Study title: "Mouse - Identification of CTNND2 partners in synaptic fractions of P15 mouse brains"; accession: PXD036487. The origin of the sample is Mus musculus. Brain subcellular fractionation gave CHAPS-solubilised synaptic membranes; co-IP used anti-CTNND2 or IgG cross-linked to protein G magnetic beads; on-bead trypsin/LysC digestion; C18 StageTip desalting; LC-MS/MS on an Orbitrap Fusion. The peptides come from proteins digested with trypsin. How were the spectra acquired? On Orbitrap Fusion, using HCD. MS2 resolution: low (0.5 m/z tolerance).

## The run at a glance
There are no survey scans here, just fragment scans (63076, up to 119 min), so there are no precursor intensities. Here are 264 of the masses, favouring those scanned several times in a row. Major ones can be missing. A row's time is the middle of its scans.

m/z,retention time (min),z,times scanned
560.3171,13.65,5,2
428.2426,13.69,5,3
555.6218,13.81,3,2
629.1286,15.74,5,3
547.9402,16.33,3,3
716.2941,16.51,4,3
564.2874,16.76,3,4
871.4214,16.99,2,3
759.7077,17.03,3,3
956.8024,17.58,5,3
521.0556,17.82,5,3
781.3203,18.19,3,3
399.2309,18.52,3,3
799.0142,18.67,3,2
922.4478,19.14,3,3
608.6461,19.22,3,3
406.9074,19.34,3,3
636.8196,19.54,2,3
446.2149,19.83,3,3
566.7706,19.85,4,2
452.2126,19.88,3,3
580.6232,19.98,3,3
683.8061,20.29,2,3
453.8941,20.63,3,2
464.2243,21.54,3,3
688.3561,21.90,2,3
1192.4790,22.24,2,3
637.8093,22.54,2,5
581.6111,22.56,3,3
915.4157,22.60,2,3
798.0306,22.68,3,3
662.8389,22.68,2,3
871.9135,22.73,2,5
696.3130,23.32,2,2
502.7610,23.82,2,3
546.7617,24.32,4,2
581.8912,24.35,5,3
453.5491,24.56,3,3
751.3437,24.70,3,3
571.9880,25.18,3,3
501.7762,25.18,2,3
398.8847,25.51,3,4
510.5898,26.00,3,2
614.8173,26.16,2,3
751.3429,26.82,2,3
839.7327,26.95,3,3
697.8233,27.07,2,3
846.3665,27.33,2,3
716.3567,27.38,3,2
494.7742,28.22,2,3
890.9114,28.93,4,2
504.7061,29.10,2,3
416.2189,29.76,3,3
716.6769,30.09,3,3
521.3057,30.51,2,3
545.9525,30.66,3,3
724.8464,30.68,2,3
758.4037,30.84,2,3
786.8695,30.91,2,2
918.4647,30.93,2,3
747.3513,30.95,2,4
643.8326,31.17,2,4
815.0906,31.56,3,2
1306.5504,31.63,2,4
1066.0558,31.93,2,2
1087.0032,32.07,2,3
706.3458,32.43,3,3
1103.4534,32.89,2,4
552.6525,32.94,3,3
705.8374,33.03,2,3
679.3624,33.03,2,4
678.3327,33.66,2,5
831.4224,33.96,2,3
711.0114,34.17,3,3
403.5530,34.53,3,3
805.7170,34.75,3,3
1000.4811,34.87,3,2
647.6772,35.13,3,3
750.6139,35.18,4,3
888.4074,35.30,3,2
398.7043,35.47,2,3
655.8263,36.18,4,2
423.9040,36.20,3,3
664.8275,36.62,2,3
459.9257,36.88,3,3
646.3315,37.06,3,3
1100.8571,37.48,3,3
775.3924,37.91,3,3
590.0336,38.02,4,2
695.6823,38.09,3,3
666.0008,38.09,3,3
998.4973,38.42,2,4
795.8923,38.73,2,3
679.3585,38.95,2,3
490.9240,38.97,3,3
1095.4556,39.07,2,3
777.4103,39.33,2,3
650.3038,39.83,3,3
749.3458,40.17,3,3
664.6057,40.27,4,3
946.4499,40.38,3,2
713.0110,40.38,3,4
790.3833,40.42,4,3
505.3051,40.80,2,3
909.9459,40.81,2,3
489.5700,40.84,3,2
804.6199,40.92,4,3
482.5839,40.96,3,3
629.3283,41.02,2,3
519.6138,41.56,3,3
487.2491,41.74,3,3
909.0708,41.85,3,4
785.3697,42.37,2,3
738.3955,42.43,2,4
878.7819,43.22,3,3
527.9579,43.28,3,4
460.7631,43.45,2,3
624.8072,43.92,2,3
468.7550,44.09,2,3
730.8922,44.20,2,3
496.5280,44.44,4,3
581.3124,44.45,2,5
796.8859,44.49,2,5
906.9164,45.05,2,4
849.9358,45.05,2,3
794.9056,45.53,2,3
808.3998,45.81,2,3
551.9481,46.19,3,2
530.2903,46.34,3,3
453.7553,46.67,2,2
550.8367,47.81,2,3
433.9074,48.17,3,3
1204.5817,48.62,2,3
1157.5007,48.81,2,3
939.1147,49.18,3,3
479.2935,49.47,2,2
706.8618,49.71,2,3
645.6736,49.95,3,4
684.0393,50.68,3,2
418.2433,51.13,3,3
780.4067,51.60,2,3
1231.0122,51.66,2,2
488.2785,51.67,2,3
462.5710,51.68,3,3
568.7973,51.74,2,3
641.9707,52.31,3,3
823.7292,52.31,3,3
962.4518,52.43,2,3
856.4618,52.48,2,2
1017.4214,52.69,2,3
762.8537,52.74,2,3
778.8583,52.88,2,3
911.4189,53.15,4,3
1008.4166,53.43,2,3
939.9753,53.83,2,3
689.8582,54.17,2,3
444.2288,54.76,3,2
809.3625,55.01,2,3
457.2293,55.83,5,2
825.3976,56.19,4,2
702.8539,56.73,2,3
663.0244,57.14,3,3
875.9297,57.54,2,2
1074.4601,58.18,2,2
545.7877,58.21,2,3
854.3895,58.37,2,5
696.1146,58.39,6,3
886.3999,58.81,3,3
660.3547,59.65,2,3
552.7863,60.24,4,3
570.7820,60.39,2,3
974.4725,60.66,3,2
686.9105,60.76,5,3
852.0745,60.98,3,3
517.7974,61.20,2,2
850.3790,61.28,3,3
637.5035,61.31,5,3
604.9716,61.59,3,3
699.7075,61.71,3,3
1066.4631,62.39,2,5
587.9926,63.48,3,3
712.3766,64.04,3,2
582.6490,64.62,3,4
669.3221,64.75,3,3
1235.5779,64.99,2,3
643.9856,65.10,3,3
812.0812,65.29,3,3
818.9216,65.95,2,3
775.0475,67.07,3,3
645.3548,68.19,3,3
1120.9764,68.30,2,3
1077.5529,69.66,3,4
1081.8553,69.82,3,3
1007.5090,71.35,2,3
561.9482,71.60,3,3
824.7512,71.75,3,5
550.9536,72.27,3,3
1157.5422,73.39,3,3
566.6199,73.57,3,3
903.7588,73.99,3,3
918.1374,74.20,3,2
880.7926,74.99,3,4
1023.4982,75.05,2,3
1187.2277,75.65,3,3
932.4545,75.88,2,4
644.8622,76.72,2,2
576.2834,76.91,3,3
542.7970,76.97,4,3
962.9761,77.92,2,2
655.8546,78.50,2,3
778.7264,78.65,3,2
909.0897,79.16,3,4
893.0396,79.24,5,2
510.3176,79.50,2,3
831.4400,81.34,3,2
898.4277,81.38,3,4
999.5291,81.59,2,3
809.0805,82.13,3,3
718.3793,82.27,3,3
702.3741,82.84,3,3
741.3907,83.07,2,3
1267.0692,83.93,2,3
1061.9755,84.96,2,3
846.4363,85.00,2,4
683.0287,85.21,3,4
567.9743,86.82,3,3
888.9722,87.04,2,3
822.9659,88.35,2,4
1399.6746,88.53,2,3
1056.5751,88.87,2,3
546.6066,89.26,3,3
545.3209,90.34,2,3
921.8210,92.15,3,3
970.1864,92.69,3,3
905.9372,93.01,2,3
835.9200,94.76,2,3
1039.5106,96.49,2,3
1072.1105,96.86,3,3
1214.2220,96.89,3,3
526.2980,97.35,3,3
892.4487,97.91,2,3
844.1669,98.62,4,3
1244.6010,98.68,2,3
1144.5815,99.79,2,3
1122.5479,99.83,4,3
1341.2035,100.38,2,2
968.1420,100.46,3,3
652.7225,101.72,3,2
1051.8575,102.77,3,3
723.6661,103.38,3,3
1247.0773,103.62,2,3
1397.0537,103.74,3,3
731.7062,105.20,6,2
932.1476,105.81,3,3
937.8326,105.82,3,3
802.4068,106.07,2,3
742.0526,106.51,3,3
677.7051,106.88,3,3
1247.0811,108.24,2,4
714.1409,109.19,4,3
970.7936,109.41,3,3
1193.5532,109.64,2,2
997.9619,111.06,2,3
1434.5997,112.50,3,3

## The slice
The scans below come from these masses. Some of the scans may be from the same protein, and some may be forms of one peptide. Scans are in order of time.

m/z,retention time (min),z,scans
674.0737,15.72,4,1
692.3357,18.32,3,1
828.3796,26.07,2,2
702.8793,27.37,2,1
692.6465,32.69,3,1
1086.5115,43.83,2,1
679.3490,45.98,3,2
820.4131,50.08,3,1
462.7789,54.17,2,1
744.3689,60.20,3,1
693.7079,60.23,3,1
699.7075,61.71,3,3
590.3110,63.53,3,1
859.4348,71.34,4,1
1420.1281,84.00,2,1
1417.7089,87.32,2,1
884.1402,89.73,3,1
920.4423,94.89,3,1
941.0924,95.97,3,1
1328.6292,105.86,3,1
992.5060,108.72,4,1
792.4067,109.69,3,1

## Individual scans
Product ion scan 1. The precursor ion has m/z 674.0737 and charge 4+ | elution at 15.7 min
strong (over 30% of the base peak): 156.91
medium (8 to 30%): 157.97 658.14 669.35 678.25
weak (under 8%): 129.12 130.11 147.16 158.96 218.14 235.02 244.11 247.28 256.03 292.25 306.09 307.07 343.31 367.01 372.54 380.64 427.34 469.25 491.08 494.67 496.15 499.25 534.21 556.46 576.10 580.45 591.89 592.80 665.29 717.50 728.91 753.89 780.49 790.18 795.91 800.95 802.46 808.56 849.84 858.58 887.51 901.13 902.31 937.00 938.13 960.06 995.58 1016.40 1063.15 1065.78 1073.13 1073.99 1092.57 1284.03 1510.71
Assignments: nothing assigned
ID: no reliable match

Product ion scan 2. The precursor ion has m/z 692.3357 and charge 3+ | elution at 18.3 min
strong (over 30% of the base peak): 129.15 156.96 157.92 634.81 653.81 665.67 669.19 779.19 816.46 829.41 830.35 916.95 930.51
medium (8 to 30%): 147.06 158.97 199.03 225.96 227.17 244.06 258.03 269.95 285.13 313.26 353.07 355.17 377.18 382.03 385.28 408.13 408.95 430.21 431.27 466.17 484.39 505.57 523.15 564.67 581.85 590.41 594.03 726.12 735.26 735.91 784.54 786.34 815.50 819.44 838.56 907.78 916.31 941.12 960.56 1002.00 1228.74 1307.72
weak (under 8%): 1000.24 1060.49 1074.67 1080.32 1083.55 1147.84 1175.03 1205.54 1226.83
Assignments:
m/z 147.06: y_1+
m/z 829.41: y_7+
m/z 930.51: y_8+
m/z 1205.54: y_10+
m/z 653.81: y_11++
m/z 735.26: y_12++
m/z 779.19: y_13++
m/z 916.95: y_16++
m/z 244.06: b_2+
m/z 385.28: b_7++
m/z 129.15: y_1-H2O+
m/z 225.96: b_2-H2O+
m/z 313.26: b_3-H2O+
m/z 1000.24: b_9-NH3+
ID: ENSSTSYTFKTPEKAQEK
Conf.: probable, 90%
Source protein: E3 SUMO-protein ligase RanBP2 (Ranbp2, Q9ERU9)

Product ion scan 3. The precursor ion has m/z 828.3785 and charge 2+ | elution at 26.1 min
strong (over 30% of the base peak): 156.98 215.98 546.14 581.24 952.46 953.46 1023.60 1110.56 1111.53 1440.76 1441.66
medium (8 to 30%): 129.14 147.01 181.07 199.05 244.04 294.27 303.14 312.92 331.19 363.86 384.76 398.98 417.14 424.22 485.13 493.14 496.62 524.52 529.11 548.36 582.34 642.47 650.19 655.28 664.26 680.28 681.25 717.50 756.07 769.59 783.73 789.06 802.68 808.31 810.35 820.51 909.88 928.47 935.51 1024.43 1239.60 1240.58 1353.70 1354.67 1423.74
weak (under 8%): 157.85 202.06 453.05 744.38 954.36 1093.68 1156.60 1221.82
Assignments:
m/z 147.01: y_1+
m/z 294.27: y_2+
m/z 524.52: y_4+
m/z 581.24: y_5+
m/z 680.28: y_6+
m/z 808.31: y_7+
m/z 952.46: y_9+
m/z 1023.60: y_10+
m/z 1110.56: y_11+
m/z 1239.60: y_12+
m/z 1353.70: y_13+
m/z 1440.76: y_14+
m/z 215.98: b_2+
m/z 303.14: b_3+
m/z 417.14: b_4+
m/z 546.14: b_5+
m/z 129.14: y_1-H2O+
m/z 935.51: y_9-NH3+
m/z 1093.68: y_11-NH3+
m/z 1221.82: y_12-H2O+
m/z 199.05: b_2-NH3+
m/z 398.98: b_4-H2O+
m/z 529.11: b_5-NH3+
m/z 744.38: b_8-NH3+
m/z 582.34: y_5+ isotope
m/z 953.46: y_9+ isotope
m/z 1024.43: y_10+ isotope
m/z 1111.53: y_11+ isotope
m/z 1240.58: y_12+ isotope
m/z 1354.67: y_13+ isotope
m/z 1441.66: y_14+ isotope
ID: SQSNESAGSQVGTEFK
Conf.: confident, 99%
Source protein: E3 SUMO-protein ligase RanBP2 (Ranbp2, Q9ERU9)

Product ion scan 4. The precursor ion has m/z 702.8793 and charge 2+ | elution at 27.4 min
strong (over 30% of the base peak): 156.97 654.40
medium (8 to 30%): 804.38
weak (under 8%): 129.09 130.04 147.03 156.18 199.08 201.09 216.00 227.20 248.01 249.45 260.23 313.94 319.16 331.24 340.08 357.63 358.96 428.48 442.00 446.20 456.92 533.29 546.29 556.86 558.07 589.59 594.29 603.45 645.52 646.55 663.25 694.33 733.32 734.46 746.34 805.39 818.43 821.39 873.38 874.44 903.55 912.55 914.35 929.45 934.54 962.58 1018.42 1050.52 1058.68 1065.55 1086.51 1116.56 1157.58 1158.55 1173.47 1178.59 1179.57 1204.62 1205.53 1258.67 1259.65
Assignments:
m/z 147.03: y_1+
m/z 248.01: y_2+
m/z 319.16: y_3+
m/z 934.54: y_8+
m/z 1065.55: y_9+
m/z 533.29: y_9++
m/z 1178.59: y_10+
m/z 227.20: b_2+
m/z 340.08: b_3+
m/z 1086.51: b_9+
m/z 1157.58: b_10+
m/z 1258.67: b_11+
m/z 129.09: y_1-H2O+
m/z 199.08: a_2+
m/z 929.45: a_8+
m/z 1158.55: b_10+ isotope
m/z 1179.57: y_10+ isotope
m/z 1259.65: b_11+ isotope
ID: LLLMSRNEEATK
Conf.: confident, 99%
Source protein: FMR1 autosomal homolog 2 (Fxr2, A0A991EKZ2)

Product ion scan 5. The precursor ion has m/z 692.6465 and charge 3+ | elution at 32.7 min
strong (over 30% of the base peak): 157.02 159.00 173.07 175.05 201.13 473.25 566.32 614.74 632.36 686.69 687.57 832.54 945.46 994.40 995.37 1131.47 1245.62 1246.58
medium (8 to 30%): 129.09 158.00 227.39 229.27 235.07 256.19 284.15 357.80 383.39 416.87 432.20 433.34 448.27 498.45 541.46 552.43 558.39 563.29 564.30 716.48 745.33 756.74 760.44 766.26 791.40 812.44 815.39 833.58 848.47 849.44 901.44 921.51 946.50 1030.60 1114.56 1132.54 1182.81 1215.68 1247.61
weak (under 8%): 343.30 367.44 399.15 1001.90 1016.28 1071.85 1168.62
Assignments:
m/z 175.05: y_1+
m/z 448.27: y_4+
m/z 563.29: y_5+
m/z 791.40: y_7+
m/z 848.47: y_8+
m/z 945.46: y_9+
m/z 473.25: y_9++
m/z 766.26: b_6+
m/z 994.40: b_8+
m/z 1131.47: b_9+
m/z 566.32: b_9++
m/z 614.74: b_10++
m/z 157.02: y_1-H2O+
m/z 343.30: y_3-H2O+
m/z 921.51: y_16-H2O++
m/z 686.69: parent-H2O+++
m/z 849.44: y_8+ isotope
m/z 946.50: y_9+ isotope
m/z 995.37: b_8+ isotope
m/z 1132.54: b_9+ isotope
ID: ESRDYDLDHPGEVDSVSR
Conf.: probable, 90%
Source protein: SURP and G-patch domain-containing protein 2 (Sugp2, Q8CH09)

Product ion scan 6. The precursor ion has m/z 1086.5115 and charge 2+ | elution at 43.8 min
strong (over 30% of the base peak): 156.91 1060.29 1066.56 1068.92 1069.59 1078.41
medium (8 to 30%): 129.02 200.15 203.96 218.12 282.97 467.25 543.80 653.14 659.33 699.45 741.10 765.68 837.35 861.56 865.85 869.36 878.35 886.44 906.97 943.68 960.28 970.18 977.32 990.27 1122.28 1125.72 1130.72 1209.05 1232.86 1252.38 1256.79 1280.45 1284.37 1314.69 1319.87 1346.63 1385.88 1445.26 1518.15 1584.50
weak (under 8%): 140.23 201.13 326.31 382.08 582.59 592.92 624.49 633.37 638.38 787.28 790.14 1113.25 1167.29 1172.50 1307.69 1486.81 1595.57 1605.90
Assignments: nothing assigned
ID: unknown

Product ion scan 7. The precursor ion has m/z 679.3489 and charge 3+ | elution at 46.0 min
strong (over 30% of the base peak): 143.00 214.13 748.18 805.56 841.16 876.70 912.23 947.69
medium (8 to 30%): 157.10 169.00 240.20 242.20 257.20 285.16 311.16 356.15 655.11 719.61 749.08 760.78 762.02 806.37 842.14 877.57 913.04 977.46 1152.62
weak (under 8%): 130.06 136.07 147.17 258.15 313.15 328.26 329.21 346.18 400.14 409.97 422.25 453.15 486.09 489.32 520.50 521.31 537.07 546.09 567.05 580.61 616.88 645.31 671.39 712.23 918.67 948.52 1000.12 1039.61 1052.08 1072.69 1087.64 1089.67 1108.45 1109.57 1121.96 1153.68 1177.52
Assignments:
m/z 422.25: y_4+
m/z 521.31: y_5+
m/z 1152.62: y_12+
m/z 655.11: y_13++
m/z 719.61: y_14++
m/z 748.18: y_15++
m/z 805.56: y_16++
m/z 841.16: y_17++
m/z 876.70: y_18++
m/z 912.23: y_19++
m/z 947.69: y_20++
m/z 143.00: b_2+
m/z 214.13: b_3+
m/z 285.16: b_4+
m/z 356.15: b_5+
m/z 645.31: b_15++
m/z 157.10: y_1-H2O+
m/z 257.20: a_4+
m/z 1153.68: y_12+ isotope
ID: AAAAAADGERPGPGPLLVGCSR
Conf.: confident, 99%
Source protein: FMR1 autosomal homolog 2 (Fxr2, A0A991EKZ2)

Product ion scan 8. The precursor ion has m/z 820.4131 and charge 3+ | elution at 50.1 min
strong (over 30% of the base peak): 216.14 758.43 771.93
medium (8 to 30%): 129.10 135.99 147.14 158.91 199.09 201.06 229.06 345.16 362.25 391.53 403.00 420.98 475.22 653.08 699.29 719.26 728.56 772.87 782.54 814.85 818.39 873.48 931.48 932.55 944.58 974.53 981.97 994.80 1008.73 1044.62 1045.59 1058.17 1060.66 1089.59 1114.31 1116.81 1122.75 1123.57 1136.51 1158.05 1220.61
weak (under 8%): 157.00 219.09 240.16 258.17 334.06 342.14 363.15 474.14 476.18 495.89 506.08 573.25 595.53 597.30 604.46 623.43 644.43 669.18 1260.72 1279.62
Assignments:
m/z 147.14: y_1+
m/z 362.25: y_3+
m/z 475.22: y_4+
m/z 604.46: y_5+
m/z 719.26: y_6+
m/z 818.39: y_7+
m/z 931.48: y_8+
m/z 1044.62: y_9+
m/z 771.93: y_13++
m/z 1008.73: y_17++
m/z 1058.17: y_18++
m/z 1122.75: y_19++
m/z 216.14: b_2+
m/z 345.16: b_3+
m/z 573.25: b_5+
m/z 129.10: y_1-H2O+
m/z 258.17: y_2-NH3+
m/z 199.09: b_2-NH3+
m/z 363.15: y_3+ isotope
m/z 932.55: y_8+ isotope
ID: SQEVEEKSQQNQLLVDELSQK
Conf.: confident, 99%
Source protein: Kinesin heavy chain isoform 5A (Kif5a, P33175)

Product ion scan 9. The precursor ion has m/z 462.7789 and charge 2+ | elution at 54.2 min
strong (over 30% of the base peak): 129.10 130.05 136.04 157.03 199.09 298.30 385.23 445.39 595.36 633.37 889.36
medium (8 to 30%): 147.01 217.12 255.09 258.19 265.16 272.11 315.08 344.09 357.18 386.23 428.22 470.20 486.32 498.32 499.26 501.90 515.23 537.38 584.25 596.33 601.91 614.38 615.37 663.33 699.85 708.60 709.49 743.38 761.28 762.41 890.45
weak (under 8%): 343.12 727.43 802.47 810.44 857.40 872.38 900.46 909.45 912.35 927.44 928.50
Assignments:
m/z 272.11: y_2+
m/z 385.23: y_3+
m/z 498.32: y_4+
m/z 595.36: y_5+
m/z 298.30: y_5++
m/z 708.60: y_6+
m/z 217.12: b_2+
m/z 157.03: y_1-H2O+
m/z 255.09: y_2-NH3+
m/z 199.09: b_2-H2O+
m/z 386.23: y_3+ isotope
m/z 499.26: y_4+ isotope
m/z 596.33: y_5+ isotope
ID: ESLPILPR
Conf.: confident, 99%
Source protein: WD repeat and coiled-coil-containing protein (Wdcp, Q6NV72)

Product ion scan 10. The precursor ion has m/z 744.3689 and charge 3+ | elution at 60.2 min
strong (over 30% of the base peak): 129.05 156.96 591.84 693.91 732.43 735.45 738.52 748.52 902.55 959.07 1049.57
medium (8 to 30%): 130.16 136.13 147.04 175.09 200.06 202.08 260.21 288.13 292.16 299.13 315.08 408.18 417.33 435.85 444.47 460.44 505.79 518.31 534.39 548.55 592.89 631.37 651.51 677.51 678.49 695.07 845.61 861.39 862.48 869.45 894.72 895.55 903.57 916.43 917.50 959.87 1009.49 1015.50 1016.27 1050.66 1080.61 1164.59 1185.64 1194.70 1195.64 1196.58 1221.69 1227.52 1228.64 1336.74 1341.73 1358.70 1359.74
Assignments:
m/z 175.09: y_1+
m/z 288.13: y_2+
m/z 417.33: y_3+
m/z 518.31: y_4+
m/z 631.37: y_5+
m/z 732.43: y_6+
m/z 845.61: y_7+
m/z 902.55: y_8+
m/z 1049.57: y_9+
m/z 1164.59: y_10+
m/z 1221.69: y_11+
m/z 1336.74: y_12+
m/z 959.07: y_17++
m/z 1015.50: y_18++
m/z 677.51: y_18+++
m/z 202.08: b_2+
m/z 315.08: b_3+
m/z 505.79: b_9++
m/z 534.39: b_10++
m/z 591.84: b_11++
m/z 693.91: b_13++
m/z 738.52: parent-H2O+++
m/z 903.57: y_8+ isotope
m/z 1050.66: y_9+ isotope
ID: NSLKEAN(deam)HDGDFGITLTELR
Conf.: probable, 85%
Source protein: Plasma membrane calcium-transporting ATPase 1 (Atp2b1, G5E829)

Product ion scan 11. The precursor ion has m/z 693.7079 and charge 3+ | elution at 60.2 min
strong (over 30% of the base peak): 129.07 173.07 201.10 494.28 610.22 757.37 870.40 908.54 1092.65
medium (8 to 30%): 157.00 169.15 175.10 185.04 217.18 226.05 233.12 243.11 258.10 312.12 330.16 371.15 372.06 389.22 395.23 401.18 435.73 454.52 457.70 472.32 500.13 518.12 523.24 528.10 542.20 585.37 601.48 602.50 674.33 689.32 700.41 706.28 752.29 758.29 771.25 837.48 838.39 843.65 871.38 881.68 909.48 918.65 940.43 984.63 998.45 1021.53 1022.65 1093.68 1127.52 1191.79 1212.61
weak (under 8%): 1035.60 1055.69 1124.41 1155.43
Assignments:
m/z 494.28: y_4+
m/z 837.48: y_7+
m/z 908.54: y_8+
m/z 1021.53: y_9+
m/z 1092.65: y_10+
m/z 1191.79: y_11+
m/z 201.10: b_2+
m/z 330.16: b_3+
m/z 401.18: b_4+
m/z 129.07: y_1-H2O+
m/z 312.12: b_3-H2O+
m/z 870.40: b_9-H2O+
m/z 173.07: a_2+
m/z 909.48: y_8+ isotope
m/z 1022.65: y_9+ isotope
m/z 1093.68: y_10+ isotope
ID: SIEATGNSQVAIATELPLHK
Conf.: probable, 90%
Source protein: WD repeat and coiled-coil-containing protein (Wdcp, Q6NV72)

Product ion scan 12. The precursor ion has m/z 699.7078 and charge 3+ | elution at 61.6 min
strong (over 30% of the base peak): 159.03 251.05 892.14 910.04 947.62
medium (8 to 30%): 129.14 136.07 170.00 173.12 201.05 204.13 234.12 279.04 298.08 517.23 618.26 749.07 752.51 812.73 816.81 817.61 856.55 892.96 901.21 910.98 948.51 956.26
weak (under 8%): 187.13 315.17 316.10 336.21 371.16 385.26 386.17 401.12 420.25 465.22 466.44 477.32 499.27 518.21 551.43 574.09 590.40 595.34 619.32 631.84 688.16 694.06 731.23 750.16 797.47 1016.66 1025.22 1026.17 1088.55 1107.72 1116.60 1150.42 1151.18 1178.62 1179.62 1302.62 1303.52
Assignments:
m/z 385.26: y_3+
m/z 595.34: y_5+
m/z 590.40: y_10++
m/z 749.07: y_13++
m/z 812.73: y_14++
m/z 856.55: y_15++
m/z 892.14: y_16++
m/z 956.26: y_17++
m/z 315.17: b_2+
m/z 386.17: b_3+
m/z 1302.62: b_11+
m/z 298.08: b_2-NH3+ or y_5++
m/z 159.03: immonium W
m/z 1303.52: b_11+ isotope
ID: WQASQTSEVRESLPILPR
Conf.: confident, 99%
Source protein: WD repeat and coiled-coil-containing protein (Wdcp, Q6NV72)

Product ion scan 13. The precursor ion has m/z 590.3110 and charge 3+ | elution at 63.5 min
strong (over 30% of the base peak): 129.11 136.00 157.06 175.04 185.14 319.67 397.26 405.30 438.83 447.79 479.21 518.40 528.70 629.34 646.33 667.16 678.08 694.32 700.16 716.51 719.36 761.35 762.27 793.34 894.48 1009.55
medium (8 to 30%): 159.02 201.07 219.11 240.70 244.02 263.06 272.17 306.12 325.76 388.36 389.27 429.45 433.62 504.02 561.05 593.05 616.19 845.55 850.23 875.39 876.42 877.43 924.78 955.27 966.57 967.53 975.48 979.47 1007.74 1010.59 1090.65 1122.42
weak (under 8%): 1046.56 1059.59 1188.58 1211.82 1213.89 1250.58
Assignments:
m/z 175.04: y_1+
m/z 306.12: y_2+
m/z 405.30: y_3+
m/z 518.40: y_4+
m/z 646.33: y_5+
m/z 761.35: y_6+
m/z 975.48: y_8+
m/z 1090.65: y_9+
m/z 240.70: b_4++
m/z 793.34: b_7+
m/z 397.26: b_7++
m/z 894.48: b_8+
m/z 447.79: b_8++
m/z 1122.42: b_10+
m/z 1250.58: b_11+
m/z 157.06: y_1-H2O+
m/z 876.42: b_8-H2O+
m/z 438.83: b_8-H2O++
m/z 159.02: a_2+
m/z 762.27: y_6+ isotope
ID: ADHRVVDTIDQLVMR isolated at M+1
Conf.: confident, 99%
Source protein: SURP and G-patch domain-containing protein 2 (Sugp2, Q8CH09)

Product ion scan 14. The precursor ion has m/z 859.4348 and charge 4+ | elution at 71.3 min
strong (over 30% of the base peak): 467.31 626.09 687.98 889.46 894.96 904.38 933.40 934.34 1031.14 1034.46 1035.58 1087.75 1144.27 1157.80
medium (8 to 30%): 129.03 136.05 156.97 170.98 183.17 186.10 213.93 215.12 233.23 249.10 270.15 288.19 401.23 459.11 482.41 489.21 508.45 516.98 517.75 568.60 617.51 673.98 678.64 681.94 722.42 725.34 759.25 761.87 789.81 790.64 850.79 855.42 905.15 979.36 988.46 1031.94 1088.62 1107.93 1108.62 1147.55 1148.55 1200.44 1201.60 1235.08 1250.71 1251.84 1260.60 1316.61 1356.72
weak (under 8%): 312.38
Assignments:
m/z 722.42: y_7+
m/z 933.40: y_9+
m/z 467.31: y_9++
m/z 1034.46: y_10+
m/z 517.75: y_10++
m/z 1147.55: y_11+
m/z 1260.60: y_12+
m/z 988.46: y_29+++
m/z 482.41: b_8++
m/z 1250.71: b_11+
m/z 789.81: b_15++
m/z 894.96: b_17++
m/z 1031.14: b_20++
m/z 687.98: b_20+++
m/z 1087.75: b_21++
m/z 1144.27: b_22++
m/z 626.09: b_18+++ or b_11++
m/z 1356.72: b_26++ or y_13-NH3+
m/z 934.34: y_9+ isotope
m/z 1035.58: y_10+ isotope
m/z 1148.55: y_11+ isotope
ID: ADREKFTDSLSPGSSPLSQGLLLTPNSSTQSGR isolated at M+1
Conf.: probable, 90%
Source protein: WD repeat and coiled-coil-containing protein (Wdcp, Q6NV72)

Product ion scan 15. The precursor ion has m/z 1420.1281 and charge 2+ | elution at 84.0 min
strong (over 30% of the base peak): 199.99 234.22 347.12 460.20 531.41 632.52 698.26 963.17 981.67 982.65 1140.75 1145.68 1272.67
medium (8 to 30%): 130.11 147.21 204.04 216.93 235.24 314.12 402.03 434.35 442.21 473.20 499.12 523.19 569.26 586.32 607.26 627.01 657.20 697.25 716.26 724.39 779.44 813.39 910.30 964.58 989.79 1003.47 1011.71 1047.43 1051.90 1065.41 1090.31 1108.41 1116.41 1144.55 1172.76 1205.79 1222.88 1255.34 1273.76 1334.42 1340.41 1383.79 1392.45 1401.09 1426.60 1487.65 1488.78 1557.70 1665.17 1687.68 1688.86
Assignments:
m/z 147.21: y_1+
m/z 234.22: y_2+
m/z 347.12: y_3+
m/z 531.41: y_5+
m/z 632.52: y_6+
m/z 779.44: y_7+
m/z 981.67: y_9+
m/z 1144.55: y_10+
m/z 1272.67: y_12+
m/z 1487.65: y_14+
m/z 1687.68: y_16+
m/z 1065.41: b_11+
m/z 130.11: y_1-NH3+
m/z 1383.79: y_13-NH3+
m/z 314.12: b_3-H2O+
m/z 442.21: b_4-H2O+
m/z 499.12: b_5-H2O+
m/z 586.32: b_6-H2O+
m/z 716.26: b_7-NH3+
m/z 1047.43: b_11-H2O+
m/z 1334.42: b_14-H2O+
m/z 460.20: b_4+ or y_4+
m/z 964.58: b_10+ or y_9-NH3+
m/z 1273.76: y_12+ isotope
m/z 1488.78: y_14+ isotope
m/z 1688.86: y_16+ isotope
ID: EMAQGSESSGTSAESQGAYSDFTALLSK
Conf.: confident, 99%
Source protein: WD repeat and coiled-coil-containing protein (Wdcp, Q6NV72)

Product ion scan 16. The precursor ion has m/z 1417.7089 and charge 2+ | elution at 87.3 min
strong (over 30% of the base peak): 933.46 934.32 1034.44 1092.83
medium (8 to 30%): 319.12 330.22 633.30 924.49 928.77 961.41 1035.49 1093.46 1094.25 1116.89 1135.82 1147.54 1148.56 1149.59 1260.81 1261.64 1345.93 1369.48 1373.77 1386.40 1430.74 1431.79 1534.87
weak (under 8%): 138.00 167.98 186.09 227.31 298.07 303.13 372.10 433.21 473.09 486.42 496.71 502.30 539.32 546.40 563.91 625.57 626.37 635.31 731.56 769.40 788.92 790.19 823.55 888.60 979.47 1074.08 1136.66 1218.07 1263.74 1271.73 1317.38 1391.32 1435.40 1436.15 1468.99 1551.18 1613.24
Assignments:
m/z 319.12: y_3+
m/z 635.31: y_6+
m/z 933.46: y_9+
m/z 1034.44: y_10+
m/z 1147.54: y_11+
m/z 1260.81: y_12+
m/z 1373.77: y_13+
m/z 1430.74: y_14+
m/z 823.55: y_16++
m/z 928.77: y_18++
m/z 1092.83: y_22++
m/z 979.47: b_10+
m/z 433.21: b_4-H2O+
m/z 546.40: b_5-H2O+
m/z 633.30: b_6-H2O+
m/z 961.41: b_10-H2O+
m/z 934.32: y_9+ isotope
m/z 1035.49: y_10+ isotope
m/z 1148.56: y_11+ isotope
m/z 1261.64: y_12+ isotope
m/z 1431.79: y_14+ isotope
ID: FTDSLSPGSSPLSQGLLLTPNSSTQSGR
Conf.: probable, 90%
Source protein: WD repeat and coiled-coil-containing protein (Wdcp, Q6NV72)

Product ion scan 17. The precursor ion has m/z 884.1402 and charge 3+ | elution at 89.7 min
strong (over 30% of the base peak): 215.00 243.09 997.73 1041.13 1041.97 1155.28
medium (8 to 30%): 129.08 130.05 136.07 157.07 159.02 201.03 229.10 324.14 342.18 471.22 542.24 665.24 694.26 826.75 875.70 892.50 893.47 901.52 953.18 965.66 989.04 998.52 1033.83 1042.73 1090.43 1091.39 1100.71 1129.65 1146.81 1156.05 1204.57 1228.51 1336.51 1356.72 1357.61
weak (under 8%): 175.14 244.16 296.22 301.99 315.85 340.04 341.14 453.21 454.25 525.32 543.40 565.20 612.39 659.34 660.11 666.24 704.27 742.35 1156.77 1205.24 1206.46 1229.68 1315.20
Assignments:
m/z 175.14: y_1+
m/z 659.34: y_5+
m/z 901.52: y_7+
m/z 1129.65: y_9+
m/z 565.20: y_9++
m/z 1228.51: y_10+
m/z 1356.72: y_11+
m/z 892.50: y_15++
m/z 997.73: y_17++
m/z 1041.13: y_18++
m/z 1090.43: y_19++
m/z 1155.28: y_20++
m/z 1204.57: y_21++
m/z 243.09: b_2+
m/z 342.18: b_3+
m/z 471.22: b_4+
m/z 875.70: b_16++
m/z 157.07: y_1-H2O+
m/z 324.14: b_3-H2O+
m/z 215.00: a_2+
m/z 1357.61: y_11+ isotope
ID: ELVEVSPLENAIQVVENKNQELR
Conf.: confident, 99%
Source protein: Dedicator of cytokinesis protein 3 (Dock3, Q8CIQ7)

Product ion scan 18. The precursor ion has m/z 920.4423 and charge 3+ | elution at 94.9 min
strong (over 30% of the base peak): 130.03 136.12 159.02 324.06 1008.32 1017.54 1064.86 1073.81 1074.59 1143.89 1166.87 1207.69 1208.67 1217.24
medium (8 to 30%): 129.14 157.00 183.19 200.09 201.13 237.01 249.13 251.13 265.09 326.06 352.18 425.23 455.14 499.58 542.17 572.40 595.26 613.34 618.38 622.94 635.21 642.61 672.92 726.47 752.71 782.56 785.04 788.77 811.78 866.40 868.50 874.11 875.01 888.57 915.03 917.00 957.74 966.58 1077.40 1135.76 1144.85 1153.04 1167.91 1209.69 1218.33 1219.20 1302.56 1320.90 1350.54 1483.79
Assignments:
m/z 326.06: y_3+
m/z 613.34: y_5+
m/z 726.47: y_6+
m/z 324.06: b_2+
m/z 425.23: b_3+
m/z 868.50: b_7+
m/z 1302.56: b_11+
m/z 788.77: b_14++
m/z 917.00: b_16++
m/z 966.58: b_17++
m/z 1073.81: b_19++
m/z 1166.87: b_20++
m/z 1217.24: b_21++
m/z 595.26: y_5-H2O+
m/z 866.40: b_15++ or b_22+++
m/z 136.12: immonium Y
m/z 159.02: immonium W
ID: WHTQDLSFLSSSADRTVTLWTYSG isolated at M+1
Conf.: confident, 99%
Source protein: WD repeat-containing protein 47 (Wdr47, Q8CGF6)

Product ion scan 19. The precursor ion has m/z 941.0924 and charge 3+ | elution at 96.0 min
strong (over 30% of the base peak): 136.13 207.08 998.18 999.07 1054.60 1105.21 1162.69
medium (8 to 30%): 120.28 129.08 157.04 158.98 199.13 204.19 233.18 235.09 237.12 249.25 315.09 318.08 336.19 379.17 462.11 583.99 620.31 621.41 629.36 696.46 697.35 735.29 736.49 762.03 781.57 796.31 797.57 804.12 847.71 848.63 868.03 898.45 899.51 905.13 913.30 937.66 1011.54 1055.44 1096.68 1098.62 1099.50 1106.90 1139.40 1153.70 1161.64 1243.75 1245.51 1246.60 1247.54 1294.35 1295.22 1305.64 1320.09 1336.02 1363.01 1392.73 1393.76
Assignments:
m/z 204.19: y_2+
m/z 620.31: y_5+
m/z 735.29: y_6+
m/z 898.45: y_7+
m/z 1011.54: y_8+
m/z 1098.62: y_9+
m/z 1245.51: y_10+
m/z 1392.73: y_11+
m/z 804.12: y_13++
m/z 847.71: y_14++
m/z 905.13: y_15++
m/z 998.18: y_17++
m/z 1054.60: y_18++
m/z 1105.21: y_19++
m/z 1243.75: y_21++
m/z 1294.35: y_22++
m/z 235.09: b_2+
m/z 336.19: b_3+
m/z 129.08: y_1-H2O+
m/z 318.08: b_3-H2O+
m/z 207.08: a_2+
m/z 136.13: immonium Y
m/z 899.51: y_7+ isotope
m/z 1099.50: y_9+ isotope
m/z 1246.60: y_10+ isotope
m/z 1393.76: y_11+ isotope
ID: SFTYNTIGEDSDVFFSLYDMREGK
Conf.: confident, 99%
Source protein: Dedicator of cytokinesis protein 3 (Dock3, Q8CIQ7)

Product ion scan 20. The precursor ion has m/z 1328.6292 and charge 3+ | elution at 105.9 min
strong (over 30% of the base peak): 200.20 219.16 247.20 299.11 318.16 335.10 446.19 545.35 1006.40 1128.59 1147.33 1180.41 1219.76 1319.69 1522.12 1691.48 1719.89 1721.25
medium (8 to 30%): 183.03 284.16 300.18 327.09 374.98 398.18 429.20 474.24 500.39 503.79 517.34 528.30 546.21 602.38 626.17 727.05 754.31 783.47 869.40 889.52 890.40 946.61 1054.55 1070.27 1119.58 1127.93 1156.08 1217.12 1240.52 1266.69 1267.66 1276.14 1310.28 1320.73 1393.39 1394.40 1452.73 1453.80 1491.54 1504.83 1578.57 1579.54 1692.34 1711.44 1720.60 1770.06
Assignments:
m/z 754.31: y_7+
m/z 869.40: y_8+
m/z 1006.40: y_9+
m/z 503.79: y_9++
m/z 1119.58: y_10+
m/z 1266.69: y_11+
m/z 1452.73: y_12+
m/z 727.05: y_12++
m/z 783.47: y_13++
m/z 889.52: y_15++
m/z 946.61: y_16++
m/z 1054.55: y_18++
m/z 1219.76: y_21++
m/z 1276.14: y_22++
m/z 1319.69: y_23++
m/z 1393.39: y_24++
m/z 1522.12: y_26++
m/z 1578.57: y_27++
m/z 1691.48: y_29++
m/z 1127.93: y_29+++
m/z 1719.89: y_30++
m/z 1147.33: y_30+++
m/z 247.20: b_2+
m/z 318.16: b_3+
m/z 446.19: b_4+
m/z 545.35: b_5+
m/z 602.38: b_6+
m/z 429.20: b_4-NH3+
m/z 528.30: b_5-NH3+
m/z 219.16: a_2+
m/z 517.34: a_5+
m/z 546.21: b_5+ isotope
m/z 1453.80: y_12+ isotope
ID: FVAQVGPEIEQFSIENSTDNPDLWFLHDQSSSAFK isolated at M+1
Conf.: probable, 85%
Source protein: SURP and G-patch domain-containing protein 2 (Sugp2, Q8CH09)

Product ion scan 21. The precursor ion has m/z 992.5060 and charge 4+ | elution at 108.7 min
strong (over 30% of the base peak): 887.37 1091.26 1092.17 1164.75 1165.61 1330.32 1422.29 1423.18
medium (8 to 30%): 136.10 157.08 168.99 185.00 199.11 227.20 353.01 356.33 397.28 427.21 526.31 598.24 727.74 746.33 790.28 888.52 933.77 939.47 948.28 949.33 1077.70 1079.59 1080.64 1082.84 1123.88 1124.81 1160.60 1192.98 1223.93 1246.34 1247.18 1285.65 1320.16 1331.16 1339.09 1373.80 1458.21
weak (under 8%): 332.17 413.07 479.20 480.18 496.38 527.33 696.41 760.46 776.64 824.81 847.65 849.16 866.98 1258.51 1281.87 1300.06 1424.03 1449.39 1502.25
Assignments:
m/z 397.28: y_3+
m/z 746.33: y_12++
m/z 790.28: y_13++
m/z 847.65: y_14++
m/z 1091.26: y_18++
m/z 727.74: y_18+++
m/z 1164.75: y_19++
m/z 1246.34: y_20++
m/z 1281.87: y_21++
m/z 1330.32: y_22++
m/z 887.37: y_22+++
m/z 1422.29: y_24++
m/z 227.20: b_2+
m/z 356.33: b_3+
m/z 427.21: b_4+
m/z 526.31: b_5+
m/z 696.41: b_7+
m/z 939.47: b_9+
m/z 1123.88: b_11+
m/z 199.11: a_2+ or y_3++
m/z 1373.80: y_23++ or y_11-NH3+
m/z 136.10: immonium Y
m/z 1124.81: b_11+ isotope
ID: ILEAVGLQDIAPSPAYFPNFEDSTLFGREYIDHLK isolated at M+1
Conf.: confident, 99%
Source protein: SURP and G-patch domain-containing protein 2 (Sugp2, Q8CH09)

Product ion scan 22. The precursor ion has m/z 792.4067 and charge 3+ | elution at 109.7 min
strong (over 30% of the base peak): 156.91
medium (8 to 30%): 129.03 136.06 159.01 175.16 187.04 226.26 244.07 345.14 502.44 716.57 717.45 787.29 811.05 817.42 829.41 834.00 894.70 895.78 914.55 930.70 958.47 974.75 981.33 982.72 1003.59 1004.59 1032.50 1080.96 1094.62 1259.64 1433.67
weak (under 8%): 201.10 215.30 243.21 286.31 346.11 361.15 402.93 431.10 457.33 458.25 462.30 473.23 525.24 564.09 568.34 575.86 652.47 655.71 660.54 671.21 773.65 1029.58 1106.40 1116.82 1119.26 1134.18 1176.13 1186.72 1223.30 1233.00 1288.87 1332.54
Assignments:
m/z 244.07: y_2+
m/z 345.14: y_3+
m/z 458.25: y_4+
m/z 716.57: y_6+
m/z 829.41: y_7+
m/z 1029.58: y_9+
m/z 1259.64: y_11+
m/z 817.42: b_7+
m/z 1003.59: b_8+
m/z 502.44: b_8++
m/z 1116.82: b_9+
m/z 1433.67: b_12+
m/z 894.70: b_15++
m/z 129.03: y_1-H2O+
m/z 226.26: y_2-H2O+
m/z 159.01: immonium W
m/z 1004.59: b_8+ isotope
ID: KIIDSMEWLDDSIIEEITPK
Conf.: confident, 99%
Source protein: Fatty acyl-CoA reductase 2 (Far2, Q7TNT2)

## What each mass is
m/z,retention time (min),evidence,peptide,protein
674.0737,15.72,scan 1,unassigned,-
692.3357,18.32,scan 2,ENSSTSYTFKTPEKAQEK,Ranbp2
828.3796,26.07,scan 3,SQSNESAGSQVGTEFK,Ranbp2
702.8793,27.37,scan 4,LLLMSRNEEATK,Fxr2
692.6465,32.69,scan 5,ESRDYDLDHPGEVDSVSR,Sugp2
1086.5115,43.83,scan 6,unassigned,-
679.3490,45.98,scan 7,AAAAAADGERPGPGPLLVGCSR,Fxr2
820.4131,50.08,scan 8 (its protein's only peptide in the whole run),SQEVEEKSQQNQLLVDELSQK,Kif5a (rests on one peptide)
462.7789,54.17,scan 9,ESLPILPR,Wdcp
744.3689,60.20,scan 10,NSLKEAN(deam)HDGDFGITLTELR,Atp2b1
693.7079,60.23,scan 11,SIEATGNSQVAIATELPLHK,Wdcp
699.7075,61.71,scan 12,WQASQTSEVRESLPILPR,Wdcp
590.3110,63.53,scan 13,ADHRVVDTIDQLVMR isolated at M+1,Sugp2
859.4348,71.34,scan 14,ADREKFTDSLSPGSSPLSQGLLLTPNSSTQSGR isolated at M+1,Wdcp
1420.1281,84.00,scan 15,EMAQGSESSGTSAESQGAYSDFTALLSK,Wdcp
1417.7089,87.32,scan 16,FTDSLSPGSSPLSQGLLLTPNSSTQSGR,Wdcp
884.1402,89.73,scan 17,ELVEVSPLENAIQVVENKNQELR,Dock3
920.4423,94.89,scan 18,WHTQDLSFLSSSADRTVTLWTYSG isolated at M+1,Wdr47
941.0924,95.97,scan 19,SFTYNTIGEDSDVFFSLYDMREGK,Dock3
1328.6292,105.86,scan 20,FVAQVGPEIEQFSIENSTDNPDLWFLHDQSSSAFK isolated at M+1,Sugp2
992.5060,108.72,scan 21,ILEAVGLQDIAPSPAYFPNFEDSTLFGREYIDHLK isolated at M+1,Sugp2
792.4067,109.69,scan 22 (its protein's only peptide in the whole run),KIIDSMEWLDDSIIEEITPK,Far2 (rests on one peptide)

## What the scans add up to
- Scans 2 and 3: 2 peptides of E3 SUMO-protein ligase RanBP2 (Ranbp2, Q9ERU9). These scans cover residues 1662-1677 and 2440-2457 of its 3053 residues.
- Scans 4 and 7: 2 peptides of FMR1 autosomal homolog 2 (Fxr2, A0A991EKZ2). These scans cover residues 6-27 and 281-292 of its 749 residues.
- Scans 5, 13, 20 and 21: 4 peptides of SURP and G-patch domain-containing protein 2 (Sugp2, Q8CH09). These scans cover residues 178-195, 488-522, 565-579 and 777-811 of its 1067 residues.
- Scans 9, 11, 12, 14, 15 and 16: 6 peptides of WD repeat and coiled-coil-containing protein (Wdcp, Q6NV72). These scans cover residues 100-117, 208-227 and 422-482 of its 663 residues.
- Scans 17 and 19: 2 peptides of Dedicator of cytokinesis protein 3 (Dock3, Q8CIQ7). These scans cover residues 223-246 and 1497-1519 of its 2027 residues.